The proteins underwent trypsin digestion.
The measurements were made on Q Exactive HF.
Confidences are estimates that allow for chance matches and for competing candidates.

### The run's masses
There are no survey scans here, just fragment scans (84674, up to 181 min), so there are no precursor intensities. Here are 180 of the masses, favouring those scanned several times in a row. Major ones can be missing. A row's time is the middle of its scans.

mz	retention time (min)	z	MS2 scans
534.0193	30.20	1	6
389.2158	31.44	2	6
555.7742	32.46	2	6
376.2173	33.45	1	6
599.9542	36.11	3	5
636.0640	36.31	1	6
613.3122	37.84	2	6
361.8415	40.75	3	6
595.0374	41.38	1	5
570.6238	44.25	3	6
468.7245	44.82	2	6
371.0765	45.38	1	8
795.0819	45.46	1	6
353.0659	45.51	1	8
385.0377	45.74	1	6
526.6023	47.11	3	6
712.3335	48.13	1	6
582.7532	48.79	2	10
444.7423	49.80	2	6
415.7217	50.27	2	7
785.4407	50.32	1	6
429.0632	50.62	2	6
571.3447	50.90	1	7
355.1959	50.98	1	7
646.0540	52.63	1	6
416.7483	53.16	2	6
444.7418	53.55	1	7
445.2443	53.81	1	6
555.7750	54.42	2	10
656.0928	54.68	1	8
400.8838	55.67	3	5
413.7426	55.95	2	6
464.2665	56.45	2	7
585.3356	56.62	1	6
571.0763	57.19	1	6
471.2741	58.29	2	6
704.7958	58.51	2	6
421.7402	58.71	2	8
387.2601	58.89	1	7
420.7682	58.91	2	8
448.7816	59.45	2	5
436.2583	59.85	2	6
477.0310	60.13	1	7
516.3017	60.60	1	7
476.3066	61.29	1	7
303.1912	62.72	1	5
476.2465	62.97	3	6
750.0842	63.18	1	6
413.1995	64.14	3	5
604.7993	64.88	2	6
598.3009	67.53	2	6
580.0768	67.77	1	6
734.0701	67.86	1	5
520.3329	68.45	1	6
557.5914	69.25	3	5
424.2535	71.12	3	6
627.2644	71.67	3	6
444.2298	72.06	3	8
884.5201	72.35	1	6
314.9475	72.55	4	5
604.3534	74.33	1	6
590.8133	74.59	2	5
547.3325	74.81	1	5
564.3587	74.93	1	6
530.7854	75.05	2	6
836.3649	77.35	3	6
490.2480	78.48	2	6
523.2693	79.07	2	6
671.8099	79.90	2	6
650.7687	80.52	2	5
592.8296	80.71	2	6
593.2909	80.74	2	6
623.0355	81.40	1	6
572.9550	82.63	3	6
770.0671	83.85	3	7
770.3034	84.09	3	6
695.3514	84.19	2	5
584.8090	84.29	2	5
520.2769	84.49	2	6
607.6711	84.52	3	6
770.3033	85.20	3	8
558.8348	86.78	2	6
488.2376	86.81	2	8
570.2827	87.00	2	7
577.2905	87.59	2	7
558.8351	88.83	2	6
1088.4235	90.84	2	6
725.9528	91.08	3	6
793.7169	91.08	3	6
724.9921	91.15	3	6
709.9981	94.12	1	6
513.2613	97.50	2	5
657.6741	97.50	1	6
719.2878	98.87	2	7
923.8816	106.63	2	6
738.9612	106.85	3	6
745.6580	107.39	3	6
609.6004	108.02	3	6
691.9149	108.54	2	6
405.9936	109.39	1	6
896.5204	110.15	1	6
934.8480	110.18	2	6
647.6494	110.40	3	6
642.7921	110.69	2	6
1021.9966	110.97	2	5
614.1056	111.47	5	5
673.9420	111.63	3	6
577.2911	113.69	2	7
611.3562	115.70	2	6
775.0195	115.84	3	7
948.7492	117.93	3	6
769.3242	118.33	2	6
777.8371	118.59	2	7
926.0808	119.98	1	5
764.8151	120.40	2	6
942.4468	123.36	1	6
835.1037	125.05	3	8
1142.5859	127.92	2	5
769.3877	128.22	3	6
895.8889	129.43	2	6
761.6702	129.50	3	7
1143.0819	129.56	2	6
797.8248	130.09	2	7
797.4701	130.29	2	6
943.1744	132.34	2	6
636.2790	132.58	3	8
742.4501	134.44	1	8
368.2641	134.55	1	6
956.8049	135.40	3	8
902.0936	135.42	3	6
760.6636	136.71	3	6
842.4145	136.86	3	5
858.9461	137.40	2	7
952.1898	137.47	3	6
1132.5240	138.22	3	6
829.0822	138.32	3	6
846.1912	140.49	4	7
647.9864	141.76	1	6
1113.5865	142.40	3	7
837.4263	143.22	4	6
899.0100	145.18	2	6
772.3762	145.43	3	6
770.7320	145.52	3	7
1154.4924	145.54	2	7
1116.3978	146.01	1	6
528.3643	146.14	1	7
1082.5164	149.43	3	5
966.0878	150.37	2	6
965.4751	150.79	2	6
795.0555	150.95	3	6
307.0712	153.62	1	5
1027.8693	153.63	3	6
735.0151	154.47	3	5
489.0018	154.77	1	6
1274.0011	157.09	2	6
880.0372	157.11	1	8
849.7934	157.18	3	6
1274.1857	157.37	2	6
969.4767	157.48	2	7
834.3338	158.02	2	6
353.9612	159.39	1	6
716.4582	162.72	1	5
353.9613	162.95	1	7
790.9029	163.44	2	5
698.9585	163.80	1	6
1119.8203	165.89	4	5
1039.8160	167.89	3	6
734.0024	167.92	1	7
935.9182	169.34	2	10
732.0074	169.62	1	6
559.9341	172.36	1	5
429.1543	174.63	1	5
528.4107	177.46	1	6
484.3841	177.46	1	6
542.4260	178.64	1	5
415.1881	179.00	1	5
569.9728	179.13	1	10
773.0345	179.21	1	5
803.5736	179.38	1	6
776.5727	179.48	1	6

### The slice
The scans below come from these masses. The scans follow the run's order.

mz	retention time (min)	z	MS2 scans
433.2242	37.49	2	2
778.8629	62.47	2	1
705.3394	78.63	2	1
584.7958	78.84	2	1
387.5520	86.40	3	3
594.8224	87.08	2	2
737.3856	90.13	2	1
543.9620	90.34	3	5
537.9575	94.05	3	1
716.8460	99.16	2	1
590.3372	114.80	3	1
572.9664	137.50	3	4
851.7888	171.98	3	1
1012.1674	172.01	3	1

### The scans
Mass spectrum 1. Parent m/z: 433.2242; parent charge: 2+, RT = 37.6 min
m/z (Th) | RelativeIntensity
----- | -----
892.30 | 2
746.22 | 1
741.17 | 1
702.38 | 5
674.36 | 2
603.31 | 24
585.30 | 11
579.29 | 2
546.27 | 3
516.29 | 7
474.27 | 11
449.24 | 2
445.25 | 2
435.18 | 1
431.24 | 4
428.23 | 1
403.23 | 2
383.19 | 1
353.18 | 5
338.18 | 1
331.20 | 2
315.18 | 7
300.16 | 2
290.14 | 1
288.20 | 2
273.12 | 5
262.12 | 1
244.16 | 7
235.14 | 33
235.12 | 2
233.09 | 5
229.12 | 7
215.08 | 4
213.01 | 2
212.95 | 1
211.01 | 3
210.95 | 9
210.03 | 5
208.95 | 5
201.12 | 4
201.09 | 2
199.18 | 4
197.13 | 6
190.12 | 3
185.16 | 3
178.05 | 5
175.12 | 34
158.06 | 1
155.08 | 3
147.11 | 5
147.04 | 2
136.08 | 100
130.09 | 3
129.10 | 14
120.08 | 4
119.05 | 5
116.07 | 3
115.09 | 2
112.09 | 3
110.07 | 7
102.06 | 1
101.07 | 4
Leading candidate: YVEALDR (confidence 0.99)
Fragment assignments: 136.08 -> immonium Y; 175.12 -> y1; 235.14 -> a2; 603.31 -> y5; 474.27 -> y4; 585.30 -> y5-H2O; 229.12 -> internal VE; 702.38 -> y6; 273.12 -> y2-NH3; 201.12 -> internal VE-CO; 112.09 -> immonium R-NH3; 403.23 -> y3; 300.16 -> internal VEA; 201.09 -> internal EA; 290.14 -> y2; 102.06 -> immonium E

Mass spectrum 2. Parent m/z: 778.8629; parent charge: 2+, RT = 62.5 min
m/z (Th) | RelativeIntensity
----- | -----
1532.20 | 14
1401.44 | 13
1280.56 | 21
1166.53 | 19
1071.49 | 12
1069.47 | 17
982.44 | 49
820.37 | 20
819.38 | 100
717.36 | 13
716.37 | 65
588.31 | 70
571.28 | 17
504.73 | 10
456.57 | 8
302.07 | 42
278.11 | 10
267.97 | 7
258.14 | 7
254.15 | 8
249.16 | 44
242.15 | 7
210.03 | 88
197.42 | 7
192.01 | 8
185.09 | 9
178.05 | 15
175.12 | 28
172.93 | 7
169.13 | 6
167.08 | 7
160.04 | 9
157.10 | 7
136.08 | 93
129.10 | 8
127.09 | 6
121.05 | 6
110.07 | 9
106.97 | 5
Leading candidate: LYGGPSYCGAPTSQR (confidence 0.90)
Fragment assignments: 819.38 -> y8; 136.08 -> immonium Y; 588.31 -> y5; 716.37 -> y7; 982.44 -> y9; 249.16 -> a2; 175.12 -> y1; 1280.56 -> y13; 1166.53 -> y11; 571.28 -> y5-NH3; 1069.47 -> y10; 278.11 -> internal YGG; 185.09 -> internal PS; 167.08 -> internal PS-H2O; 157.10 -> internal PS-CO

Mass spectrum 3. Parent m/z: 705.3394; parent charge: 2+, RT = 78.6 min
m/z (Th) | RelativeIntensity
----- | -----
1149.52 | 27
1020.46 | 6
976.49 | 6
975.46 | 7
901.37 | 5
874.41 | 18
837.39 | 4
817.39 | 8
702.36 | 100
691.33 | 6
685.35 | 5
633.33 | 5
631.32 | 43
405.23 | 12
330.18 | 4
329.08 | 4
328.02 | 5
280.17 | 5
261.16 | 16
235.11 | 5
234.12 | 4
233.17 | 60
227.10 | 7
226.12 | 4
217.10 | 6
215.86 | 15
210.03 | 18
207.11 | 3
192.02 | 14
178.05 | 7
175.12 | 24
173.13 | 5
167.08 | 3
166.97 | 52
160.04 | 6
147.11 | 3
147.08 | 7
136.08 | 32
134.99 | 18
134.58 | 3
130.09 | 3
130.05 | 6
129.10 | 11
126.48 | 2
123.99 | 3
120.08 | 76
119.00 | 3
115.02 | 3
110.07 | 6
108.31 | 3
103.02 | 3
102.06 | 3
Leading candidate: LFSSTGDAPEMVR (confidence 0.99)
Fragment assignments: 702.36 -> y6; 120.08 -> immonium F; 233.17 -> a2; 631.32 -> y5; 1149.52 -> y11; 175.12 -> y1; 874.41 -> y8; 261.16 -> b2; 405.23 -> y3; 817.39 -> y7; 975.46 -> y9; 227.10 -> internal PE; 217.10 -> internal FS-H2O; 235.11 -> internal FS; 330.18 -> b3-H2O; 207.11 -> internal FS-CO; 102.06 -> immonium E

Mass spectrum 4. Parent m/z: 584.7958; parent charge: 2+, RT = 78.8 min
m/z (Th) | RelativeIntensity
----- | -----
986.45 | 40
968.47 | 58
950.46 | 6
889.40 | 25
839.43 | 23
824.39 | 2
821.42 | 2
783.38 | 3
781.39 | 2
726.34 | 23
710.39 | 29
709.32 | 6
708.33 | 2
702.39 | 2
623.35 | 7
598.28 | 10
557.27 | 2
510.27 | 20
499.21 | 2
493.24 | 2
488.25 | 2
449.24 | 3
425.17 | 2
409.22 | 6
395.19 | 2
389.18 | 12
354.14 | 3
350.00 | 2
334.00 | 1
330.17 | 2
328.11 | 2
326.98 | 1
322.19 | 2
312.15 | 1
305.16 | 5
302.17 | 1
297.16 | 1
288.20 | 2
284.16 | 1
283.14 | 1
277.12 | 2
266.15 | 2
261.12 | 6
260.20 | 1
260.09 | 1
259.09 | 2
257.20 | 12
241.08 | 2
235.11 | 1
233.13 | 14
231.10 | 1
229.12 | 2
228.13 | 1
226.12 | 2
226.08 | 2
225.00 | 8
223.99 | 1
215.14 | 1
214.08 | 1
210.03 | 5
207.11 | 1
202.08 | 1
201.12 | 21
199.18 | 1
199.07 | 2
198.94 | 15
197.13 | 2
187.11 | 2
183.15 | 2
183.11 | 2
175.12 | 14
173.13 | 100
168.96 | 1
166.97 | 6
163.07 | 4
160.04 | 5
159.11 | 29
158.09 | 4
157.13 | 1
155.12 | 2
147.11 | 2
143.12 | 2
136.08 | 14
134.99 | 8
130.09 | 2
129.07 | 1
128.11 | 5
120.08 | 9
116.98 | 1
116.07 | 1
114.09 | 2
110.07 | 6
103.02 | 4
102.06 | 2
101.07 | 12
Leading candidate: TVEESITSFR (confidence 0.99)
Fragment assignments: 173.13 -> a2; 968.47 -> y8; 710.39 -> y6; 839.43 -> y7; 201.12 -> b2; 510.27 -> y4; 175.12 -> y1; 120.08 -> immonium F; 623.35 -> y5; 950.46 -> y8-H2O; 409.22 -> y3; 305.16 -> y2-NH3; 158.09 -> y1-NH3; 449.24 -> internal ITSF; 241.08 -> internal EE-H2O; 821.42 -> y7-H2O; 322.19 -> y2; 493.24 -> y4-NH3; 330.17 -> b3; 102.06 -> immonium E; 183.11 -> b2-H2O; 229.12 -> internal VE; 197.13 -> internal IT-H2O; 259.09 -> internal EE; 235.11 -> internal SF; 215.14 -> internal IT; 312.15 -> b3-H2O; 302.17 -> a3; 231.10 -> internal EE-CO; 207.11 -> internal SF-CO

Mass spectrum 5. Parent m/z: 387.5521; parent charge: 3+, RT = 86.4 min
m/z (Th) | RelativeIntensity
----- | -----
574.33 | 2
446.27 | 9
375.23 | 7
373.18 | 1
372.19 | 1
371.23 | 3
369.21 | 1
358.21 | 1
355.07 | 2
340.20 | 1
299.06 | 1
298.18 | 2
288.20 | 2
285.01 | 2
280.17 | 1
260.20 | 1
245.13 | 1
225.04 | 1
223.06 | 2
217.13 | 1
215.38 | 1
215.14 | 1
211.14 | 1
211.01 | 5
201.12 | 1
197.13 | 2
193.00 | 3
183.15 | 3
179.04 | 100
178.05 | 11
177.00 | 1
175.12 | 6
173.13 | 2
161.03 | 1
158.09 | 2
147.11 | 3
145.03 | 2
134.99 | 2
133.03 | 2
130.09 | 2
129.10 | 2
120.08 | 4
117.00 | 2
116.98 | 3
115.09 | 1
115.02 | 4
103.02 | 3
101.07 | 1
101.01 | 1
Leading candidate: FPISAAGAASLR (confidence 0.99)
Fragment assignments: 446.27 -> y4; 375.23 -> y3; 175.12 -> y1; 120.08 -> immonium F; 158.09 -> y1-NH3; 574.33 -> y6; 288.20 -> y2; 245.13 -> b2; 340.20 -> b3-H2O; 217.13 -> a2; 358.21 -> b3

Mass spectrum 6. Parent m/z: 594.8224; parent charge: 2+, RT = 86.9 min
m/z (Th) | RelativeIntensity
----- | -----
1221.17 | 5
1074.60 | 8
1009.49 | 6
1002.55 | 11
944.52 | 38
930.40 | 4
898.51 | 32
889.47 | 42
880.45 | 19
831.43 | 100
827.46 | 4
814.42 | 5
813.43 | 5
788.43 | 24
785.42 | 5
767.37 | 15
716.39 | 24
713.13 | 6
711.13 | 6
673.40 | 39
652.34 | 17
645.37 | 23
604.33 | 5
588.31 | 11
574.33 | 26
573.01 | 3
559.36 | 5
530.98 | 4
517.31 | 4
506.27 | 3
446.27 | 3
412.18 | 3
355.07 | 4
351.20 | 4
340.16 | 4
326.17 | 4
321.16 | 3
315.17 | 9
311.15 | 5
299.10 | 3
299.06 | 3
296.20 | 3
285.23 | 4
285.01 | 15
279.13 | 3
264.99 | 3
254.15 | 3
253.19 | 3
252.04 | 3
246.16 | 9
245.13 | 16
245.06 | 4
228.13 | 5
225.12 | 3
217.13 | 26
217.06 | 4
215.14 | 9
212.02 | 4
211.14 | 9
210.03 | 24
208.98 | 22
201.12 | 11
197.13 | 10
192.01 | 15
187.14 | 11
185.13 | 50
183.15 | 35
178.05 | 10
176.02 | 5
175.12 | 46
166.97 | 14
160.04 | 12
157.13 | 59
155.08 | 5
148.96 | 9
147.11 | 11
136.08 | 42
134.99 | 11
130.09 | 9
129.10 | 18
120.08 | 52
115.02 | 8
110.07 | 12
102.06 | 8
Relative to scan 5, the neutral mass is about 28.00 Da heavier. Shared peaks include that scan's b2, y1 and y6.
Leading candidate: FPIS[Formyl]AAGAASLR (confidence 0.90)
Fragment assignments: 831.43 -> y9; 120.08 -> immonium F; 175.12 -> y1; 944.52 -> y10; 217.13 -> a2; 574.33 -> y6; 645.37 -> y7; 245.13 -> b2; 326.17 -> internal PIS[Formyl]; 517.31 -> y5

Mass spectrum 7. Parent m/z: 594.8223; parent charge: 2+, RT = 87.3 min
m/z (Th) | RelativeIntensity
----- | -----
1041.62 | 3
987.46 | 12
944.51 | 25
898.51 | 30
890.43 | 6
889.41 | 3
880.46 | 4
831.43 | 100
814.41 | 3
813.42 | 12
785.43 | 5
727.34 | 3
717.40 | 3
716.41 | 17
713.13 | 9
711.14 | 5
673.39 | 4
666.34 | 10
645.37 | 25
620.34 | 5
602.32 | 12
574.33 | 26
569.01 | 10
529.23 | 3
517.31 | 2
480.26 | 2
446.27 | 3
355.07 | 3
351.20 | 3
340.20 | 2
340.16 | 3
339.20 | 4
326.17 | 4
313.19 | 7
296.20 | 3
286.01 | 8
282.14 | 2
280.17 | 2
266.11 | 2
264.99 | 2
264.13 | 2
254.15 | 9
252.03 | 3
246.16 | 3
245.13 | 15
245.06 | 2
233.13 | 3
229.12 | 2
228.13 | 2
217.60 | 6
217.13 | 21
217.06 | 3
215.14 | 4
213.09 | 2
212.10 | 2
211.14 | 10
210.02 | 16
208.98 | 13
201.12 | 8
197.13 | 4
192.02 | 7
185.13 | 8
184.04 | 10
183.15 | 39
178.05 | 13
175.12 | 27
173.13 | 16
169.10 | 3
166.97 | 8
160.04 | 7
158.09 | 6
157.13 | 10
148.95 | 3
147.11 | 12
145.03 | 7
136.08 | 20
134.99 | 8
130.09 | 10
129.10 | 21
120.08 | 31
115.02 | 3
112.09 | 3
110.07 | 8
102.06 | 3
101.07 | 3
Same precursor as scan 6 and at about the same time. The peaks in common include scan 6's b2, y1, y5, y6, y7, y9 and y10.
Leading candidate: FPIS[Formyl]AAGAASLR (confidence 0.90)
Fragment assignments: 831.43 -> y9; 120.08 -> immonium F; 175.12 -> y1; 574.33 -> y6; 645.37 -> y7; 944.51 -> y10; 217.13 -> a2; 716.41 -> y8; 245.13 -> b2; 813.42 -> y9-H2O; 158.09 -> y1-NH3; 326.17 -> internal PIS[Formyl]; 814.41 -> b9; 112.09 -> immonium R-NH3; 446.27 -> y4; 517.31 -> y5; 340.20 -> b3-H2O

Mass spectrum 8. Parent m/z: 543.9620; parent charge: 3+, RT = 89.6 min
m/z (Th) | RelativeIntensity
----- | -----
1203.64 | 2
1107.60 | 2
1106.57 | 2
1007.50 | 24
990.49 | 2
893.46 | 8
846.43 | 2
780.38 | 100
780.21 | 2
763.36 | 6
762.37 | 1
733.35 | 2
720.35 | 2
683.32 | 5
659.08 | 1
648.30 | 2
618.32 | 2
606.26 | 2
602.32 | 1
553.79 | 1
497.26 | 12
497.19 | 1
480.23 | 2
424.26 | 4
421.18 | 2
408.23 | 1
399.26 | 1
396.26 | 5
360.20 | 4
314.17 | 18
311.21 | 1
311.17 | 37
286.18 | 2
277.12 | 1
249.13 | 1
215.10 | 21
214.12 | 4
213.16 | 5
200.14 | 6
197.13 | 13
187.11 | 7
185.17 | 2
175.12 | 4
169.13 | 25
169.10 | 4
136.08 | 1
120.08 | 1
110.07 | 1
Leading candidate: VDVIPVNLPGEHGQR (confidence 0.99)
Fragment assignments: 780.38 -> y7; 311.17 -> internal PVN; 169.13 -> internal PV-CO; 1007.50 -> y9; 215.10 -> b2; 314.17 -> b3; 197.13 -> internal PV; 497.26 -> y4; 893.46 -> y8; 187.11 -> a2; 763.36 -> y7-NH3; 683.32 -> y6; 213.16 -> internal VI; 214.12 -> internal VN; 175.12 -> y1; 424.26 -> internal IPVN; 360.20 -> y3; 1106.57 -> y10; 606.26 -> internal PGEHGQ; 990.49 -> y9-NH3; 286.18 -> a3; 1203.64 -> y11; 480.23 -> y4-NH3; 421.18 -> internal PGEH; 185.17 -> internal VI-CO; 762.37 -> y7-H2O; 110.07 -> immonium H; 553.79 -> y10²⁺; 249.13 -> y4²⁺; 602.32 -> y11²⁺

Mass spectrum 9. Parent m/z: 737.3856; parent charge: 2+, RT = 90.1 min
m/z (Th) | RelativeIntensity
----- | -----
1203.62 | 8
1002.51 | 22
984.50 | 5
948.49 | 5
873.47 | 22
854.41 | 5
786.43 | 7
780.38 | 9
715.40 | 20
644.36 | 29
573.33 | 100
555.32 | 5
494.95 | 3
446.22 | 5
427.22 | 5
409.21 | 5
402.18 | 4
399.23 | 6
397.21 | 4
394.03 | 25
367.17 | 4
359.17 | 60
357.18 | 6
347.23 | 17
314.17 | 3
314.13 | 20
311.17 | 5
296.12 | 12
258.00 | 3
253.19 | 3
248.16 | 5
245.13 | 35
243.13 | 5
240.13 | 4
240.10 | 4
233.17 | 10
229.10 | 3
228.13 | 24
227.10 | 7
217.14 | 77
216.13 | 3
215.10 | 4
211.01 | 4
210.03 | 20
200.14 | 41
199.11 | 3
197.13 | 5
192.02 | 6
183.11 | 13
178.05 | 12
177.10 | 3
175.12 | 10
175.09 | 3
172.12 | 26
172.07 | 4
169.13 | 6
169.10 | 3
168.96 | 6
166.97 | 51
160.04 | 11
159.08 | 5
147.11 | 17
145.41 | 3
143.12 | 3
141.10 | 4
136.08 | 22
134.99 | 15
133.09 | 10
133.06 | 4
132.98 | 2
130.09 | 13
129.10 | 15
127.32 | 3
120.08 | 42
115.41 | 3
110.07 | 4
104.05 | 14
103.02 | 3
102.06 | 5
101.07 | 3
Leading candidate: MINIESAAAPESIK (confidence 0.99)
Fragment assignments: 573.33 -> y5; 217.14 -> a2; 359.17 -> b3; 200.14 -> internal IN-CO; 245.13 -> b2; 644.36 -> y6; 228.13 -> internal IN; 873.47 -> y9; 1002.51 -> y10; 715.40 -> y7; 314.13 -> internal PES; 147.11 -> y1; 347.23 -> y3; 129.10 -> y1-H2O; 104.05 -> immonium M; 130.09 -> y1-NH3; 296.12 -> internal PES-H2O; 786.43 -> y8; 227.10 -> internal PE; 357.18 -> internal NIE; 984.50 -> y10-H2O; 243.13 -> internal IE; 427.22 -> internal PESI; 159.08 -> internal SA; 555.32 -> y5-H2O; 102.06 -> immonium E; 311.17 -> internal AAAP; 240.13 -> internal AAP; 141.10 -> internal AP-CO; 199.11 -> internal PE-CO; 169.10 -> internal AP

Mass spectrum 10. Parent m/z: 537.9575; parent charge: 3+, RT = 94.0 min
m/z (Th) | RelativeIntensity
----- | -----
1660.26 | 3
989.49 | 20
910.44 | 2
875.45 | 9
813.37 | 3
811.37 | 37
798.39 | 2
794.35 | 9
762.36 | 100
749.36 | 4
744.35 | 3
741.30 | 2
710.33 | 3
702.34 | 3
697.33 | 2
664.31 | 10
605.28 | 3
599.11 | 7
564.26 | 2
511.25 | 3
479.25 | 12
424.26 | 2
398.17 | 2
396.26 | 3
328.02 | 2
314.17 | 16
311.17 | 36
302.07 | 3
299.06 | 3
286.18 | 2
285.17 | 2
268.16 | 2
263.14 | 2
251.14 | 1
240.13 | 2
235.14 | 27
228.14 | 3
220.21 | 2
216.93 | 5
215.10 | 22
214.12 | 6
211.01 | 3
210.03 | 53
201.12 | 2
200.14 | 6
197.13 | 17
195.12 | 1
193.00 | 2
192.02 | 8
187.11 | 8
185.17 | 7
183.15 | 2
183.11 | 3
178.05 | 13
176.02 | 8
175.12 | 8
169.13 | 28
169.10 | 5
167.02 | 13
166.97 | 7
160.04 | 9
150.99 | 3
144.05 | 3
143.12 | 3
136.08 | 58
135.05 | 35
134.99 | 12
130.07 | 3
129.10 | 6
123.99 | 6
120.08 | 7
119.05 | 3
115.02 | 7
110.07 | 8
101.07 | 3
Leading candidate: unassigned

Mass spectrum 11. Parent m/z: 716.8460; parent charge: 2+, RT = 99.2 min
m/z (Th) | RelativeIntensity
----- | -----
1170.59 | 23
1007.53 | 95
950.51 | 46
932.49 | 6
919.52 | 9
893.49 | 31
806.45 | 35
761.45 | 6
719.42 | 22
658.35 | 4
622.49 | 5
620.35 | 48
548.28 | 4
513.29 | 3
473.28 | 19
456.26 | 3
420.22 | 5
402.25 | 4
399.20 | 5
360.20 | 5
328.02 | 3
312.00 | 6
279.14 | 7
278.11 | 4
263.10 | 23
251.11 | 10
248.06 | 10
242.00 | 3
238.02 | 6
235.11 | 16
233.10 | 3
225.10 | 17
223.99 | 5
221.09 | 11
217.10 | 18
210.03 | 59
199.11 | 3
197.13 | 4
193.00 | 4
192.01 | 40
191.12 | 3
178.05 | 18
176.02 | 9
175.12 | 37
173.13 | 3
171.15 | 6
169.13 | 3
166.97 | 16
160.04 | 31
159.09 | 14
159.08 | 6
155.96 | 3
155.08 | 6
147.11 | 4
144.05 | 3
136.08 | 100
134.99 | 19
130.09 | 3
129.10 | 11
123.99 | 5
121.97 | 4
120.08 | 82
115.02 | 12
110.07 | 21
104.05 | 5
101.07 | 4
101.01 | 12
Leading candidate: FDYGGSSVFAQVR (confidence 0.99)
Fragment assignments: 136.08 -> immonium Y; 1007.53 -> y10; 120.08 -> immonium F; 620.35 -> y5; 950.51 -> y9; 175.12 -> y1; 806.45 -> y7; 893.49 -> y8; 1170.59 -> y11; 263.10 -> b2; 719.42 -> y6; 473.28 -> y4; 235.11 -> a2; 221.09 -> internal YG; 932.49 -> y9-H2O; 278.11 -> internal YGG; 402.25 -> y3; 101.07 -> immonium Q; 456.26 -> y4-NH3

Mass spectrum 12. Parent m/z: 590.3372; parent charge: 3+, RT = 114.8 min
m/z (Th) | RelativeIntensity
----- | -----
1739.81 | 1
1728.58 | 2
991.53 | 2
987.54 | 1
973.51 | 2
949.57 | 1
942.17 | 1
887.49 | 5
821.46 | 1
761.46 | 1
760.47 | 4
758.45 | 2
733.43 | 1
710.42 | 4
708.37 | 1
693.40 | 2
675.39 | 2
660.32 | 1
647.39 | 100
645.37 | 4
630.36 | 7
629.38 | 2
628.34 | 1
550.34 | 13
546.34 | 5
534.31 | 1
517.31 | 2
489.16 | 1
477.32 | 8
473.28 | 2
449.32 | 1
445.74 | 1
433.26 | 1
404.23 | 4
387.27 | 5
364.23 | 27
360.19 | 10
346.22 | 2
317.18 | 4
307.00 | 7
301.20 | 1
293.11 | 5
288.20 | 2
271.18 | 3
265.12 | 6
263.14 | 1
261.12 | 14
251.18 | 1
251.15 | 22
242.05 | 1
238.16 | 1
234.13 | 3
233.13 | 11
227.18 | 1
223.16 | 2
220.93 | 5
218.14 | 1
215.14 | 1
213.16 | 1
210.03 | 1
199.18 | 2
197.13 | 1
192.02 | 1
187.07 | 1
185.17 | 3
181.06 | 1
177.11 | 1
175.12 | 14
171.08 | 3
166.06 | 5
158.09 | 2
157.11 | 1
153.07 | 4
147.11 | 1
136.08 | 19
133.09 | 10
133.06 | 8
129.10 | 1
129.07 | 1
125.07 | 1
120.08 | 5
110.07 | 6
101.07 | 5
Leading candidate: IHLIST[Formyl]QSTIPYVLR (confidence 0.80); alternatively IHLIS[Formyl]TQSTIPYVLR (confidence 0.05)
The doubt is over which residue is modified.
Fragment assignments for the leading candidate: 647.39 -> y5; 364.23 -> b3; 251.15 -> b2; 136.08 -> immonium Y; 261.12 -> internal PY; 175.12 -> y1; 550.34 -> y4; 233.13 -> internal PY-CO; 360.19 -> internal PYV; 477.32 -> b4; 630.36 -> y5-NH3; 110.07 -> immonium H; 546.34 -> b5-H2O; 387.27 -> y3; 101.07 -> immonium Q; 760.47 -> y6; 271.18 -> y2-NH3; 185.17 -> internal VL-CO; 991.53 -> b9-H2O; 473.28 -> internal IPYV; 693.40 -> b6; 223.16 -> a2; 288.20 -> y2; 158.09 -> y1-NH3; 675.39 -> b6-H2O; 346.22 -> b3-H2O; 199.18 -> internal LI-CO; 215.14 -> internal TI; 445.74 -> b8-H2O²⁺; 197.13 -> internal TI-H2O; 213.16 -> internal VL; 449.32 -> a4; 821.46 -> b7; 263.14 -> internal YV; 227.18 -> internal LI; 157.11 -> y1-H2O

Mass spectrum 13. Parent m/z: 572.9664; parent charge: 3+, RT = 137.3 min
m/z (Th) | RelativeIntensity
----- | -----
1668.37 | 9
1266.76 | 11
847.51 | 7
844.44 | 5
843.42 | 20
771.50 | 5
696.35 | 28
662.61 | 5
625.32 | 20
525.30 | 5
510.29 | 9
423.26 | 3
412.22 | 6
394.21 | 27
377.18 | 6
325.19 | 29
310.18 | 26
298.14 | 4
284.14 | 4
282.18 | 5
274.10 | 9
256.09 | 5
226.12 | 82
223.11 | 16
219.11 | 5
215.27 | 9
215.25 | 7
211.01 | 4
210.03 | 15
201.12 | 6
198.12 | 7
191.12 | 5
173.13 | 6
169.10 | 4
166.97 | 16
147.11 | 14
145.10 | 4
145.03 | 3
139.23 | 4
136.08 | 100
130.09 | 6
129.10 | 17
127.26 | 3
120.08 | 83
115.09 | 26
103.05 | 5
Leading candidate: LSVPQVSYFADSLYK (confidence 0.99)
Fragment assignments: 136.08 -> immonium Y; 120.08 -> immonium F; 226.12 -> internal PQ; 325.19 -> internal VPQ; 696.35 -> y6; 310.18 -> y2; 625.32 -> y5; 843.42 -> y7; 129.10 -> y1-H2O; 147.11 -> y1; 510.29 -> y4; 274.10 -> internal ADS; 198.12 -> internal PQ-CO; 201.12 -> b2; 412.22 -> internal SVPQ; 173.13 -> a2; 130.09 -> y1-NH3; 219.11 -> internal FA; 525.30 -> b5; 256.09 -> internal ADS-H2O; 191.12 -> internal FA-CO; 282.18 -> b3-H2O; 423.26 -> y3

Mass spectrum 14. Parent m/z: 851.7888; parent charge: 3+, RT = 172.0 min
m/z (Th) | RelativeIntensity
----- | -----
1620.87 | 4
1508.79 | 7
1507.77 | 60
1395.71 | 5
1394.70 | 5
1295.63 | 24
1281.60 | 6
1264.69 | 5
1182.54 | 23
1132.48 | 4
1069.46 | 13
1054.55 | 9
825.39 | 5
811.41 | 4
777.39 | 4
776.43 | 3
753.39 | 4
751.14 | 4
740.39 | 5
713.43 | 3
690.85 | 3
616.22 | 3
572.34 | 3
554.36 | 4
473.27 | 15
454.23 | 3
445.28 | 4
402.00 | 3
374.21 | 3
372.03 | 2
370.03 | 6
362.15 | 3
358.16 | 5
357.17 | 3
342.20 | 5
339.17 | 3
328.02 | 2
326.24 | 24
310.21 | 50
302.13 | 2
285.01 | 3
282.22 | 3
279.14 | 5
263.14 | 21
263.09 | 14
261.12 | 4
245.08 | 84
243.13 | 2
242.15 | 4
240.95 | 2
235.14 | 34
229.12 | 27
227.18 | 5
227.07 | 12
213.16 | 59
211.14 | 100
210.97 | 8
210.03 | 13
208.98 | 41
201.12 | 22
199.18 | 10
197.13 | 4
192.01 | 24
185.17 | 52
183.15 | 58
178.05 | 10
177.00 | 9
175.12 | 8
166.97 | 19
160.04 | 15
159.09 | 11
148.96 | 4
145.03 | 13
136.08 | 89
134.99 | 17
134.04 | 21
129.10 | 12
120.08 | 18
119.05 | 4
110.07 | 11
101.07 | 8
Leading candidate: IVLLDESFHPLNELVPLVYVED (confidence 0.90)
Fragment assignments: 136.08 -> immonium Y; 245.08 -> y2-H2O; 1507.77 -> b13; 213.16 -> b2; 185.17 -> a2; 310.21 -> internal LVP; 326.24 -> b3; 134.04 -> y1; 120.08 -> immonium F; 473.27 -> internal PLVY; 263.09 -> y2; 110.07 -> immonium H; 1054.55 -> b9; 342.20 -> internal LLD; 358.16 -> internal LDE; 1264.69 -> b11; 1620.87 -> b14; 554.36 -> b5; 362.15 -> y3

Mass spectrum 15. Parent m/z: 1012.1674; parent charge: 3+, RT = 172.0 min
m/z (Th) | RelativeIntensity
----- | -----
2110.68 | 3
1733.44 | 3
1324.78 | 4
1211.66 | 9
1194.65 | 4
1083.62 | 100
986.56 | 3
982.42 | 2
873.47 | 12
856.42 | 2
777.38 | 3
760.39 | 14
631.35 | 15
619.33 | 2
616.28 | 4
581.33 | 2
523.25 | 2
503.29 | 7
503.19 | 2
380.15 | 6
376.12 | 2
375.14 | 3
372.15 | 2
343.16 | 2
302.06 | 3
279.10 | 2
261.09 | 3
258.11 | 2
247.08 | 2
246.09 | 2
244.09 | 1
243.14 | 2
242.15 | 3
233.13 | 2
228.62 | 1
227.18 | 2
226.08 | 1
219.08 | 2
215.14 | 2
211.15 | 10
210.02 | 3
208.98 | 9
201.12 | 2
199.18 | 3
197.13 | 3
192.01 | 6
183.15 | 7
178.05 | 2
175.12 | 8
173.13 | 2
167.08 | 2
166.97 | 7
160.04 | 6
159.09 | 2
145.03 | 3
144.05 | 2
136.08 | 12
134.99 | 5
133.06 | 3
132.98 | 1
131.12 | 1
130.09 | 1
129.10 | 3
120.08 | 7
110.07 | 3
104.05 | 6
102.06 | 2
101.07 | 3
Leading candidate: MNEQLNDLTYDMEILQPLLEQGASLR (confidence 0.99)
Fragment assignments: 1083.62 -> y10; 631.35 -> y6; 760.39 -> y7; 873.47 -> y8; 136.08 -> immonium Y; 211.15 -> internal PL; 1211.66 -> y11; 175.12 -> y1; 183.15 -> internal PL-CO; 503.29 -> y5; 104.05 -> immonium M; 380.15 -> internal TYD; 1324.78 -> y12; 616.28 -> b5; 1194.65 -> y11-NH3; 375.14 -> b3; 986.56 -> y9; 242.15 -> internal QL; 197.13 -> internal LT-H2O; 261.09 -> internal ME; 101.07 -> immonium Q; 199.18 -> internal IL-CO; 503.19 -> b4; 246.09 -> b2; 227.18 -> internal IL; 219.08 -> internal DM-CO; 215.14 -> internal LT; 581.33 -> internal PLLEQ; 343.16 -> internal LND; 201.12 -> internal SL; 258.11 -> internal EQ; 279.10 -> internal YD; 372.15 -> internal NEQ; 102.06 -> immonium E; 376.12 -> internal DME; 243.14 -> internal EI; 247.08 -> internal DM; 173.13 -> internal SL-CO; 226.08 -> internal NE-H2O; 244.09 -> internal NE

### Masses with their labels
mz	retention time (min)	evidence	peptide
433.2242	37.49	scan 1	YVEALDR
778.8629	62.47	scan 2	LYGGPSYCGAPTSQR
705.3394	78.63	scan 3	LFSSTGDAPEMVR
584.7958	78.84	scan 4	TVEESITSFR
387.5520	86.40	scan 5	FPISAAGAASLR
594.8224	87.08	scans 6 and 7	FPIS[Formyl]AAGAASLR
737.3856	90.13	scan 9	MINIESAAAPESIK
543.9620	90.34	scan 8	VDVIPVNLPGEHGQR
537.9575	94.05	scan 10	unlabelled
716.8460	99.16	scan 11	FDYGGSSVFAQVR
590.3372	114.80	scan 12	IHLIST[Formyl]QSTIPYVLR (site uncertain)
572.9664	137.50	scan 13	LSVPQVSYFADSLYK
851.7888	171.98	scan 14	IVLLDESFHPLNELVPLVYVED
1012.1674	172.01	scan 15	MNEQLNDLTYDMEILQPLLEQGASLR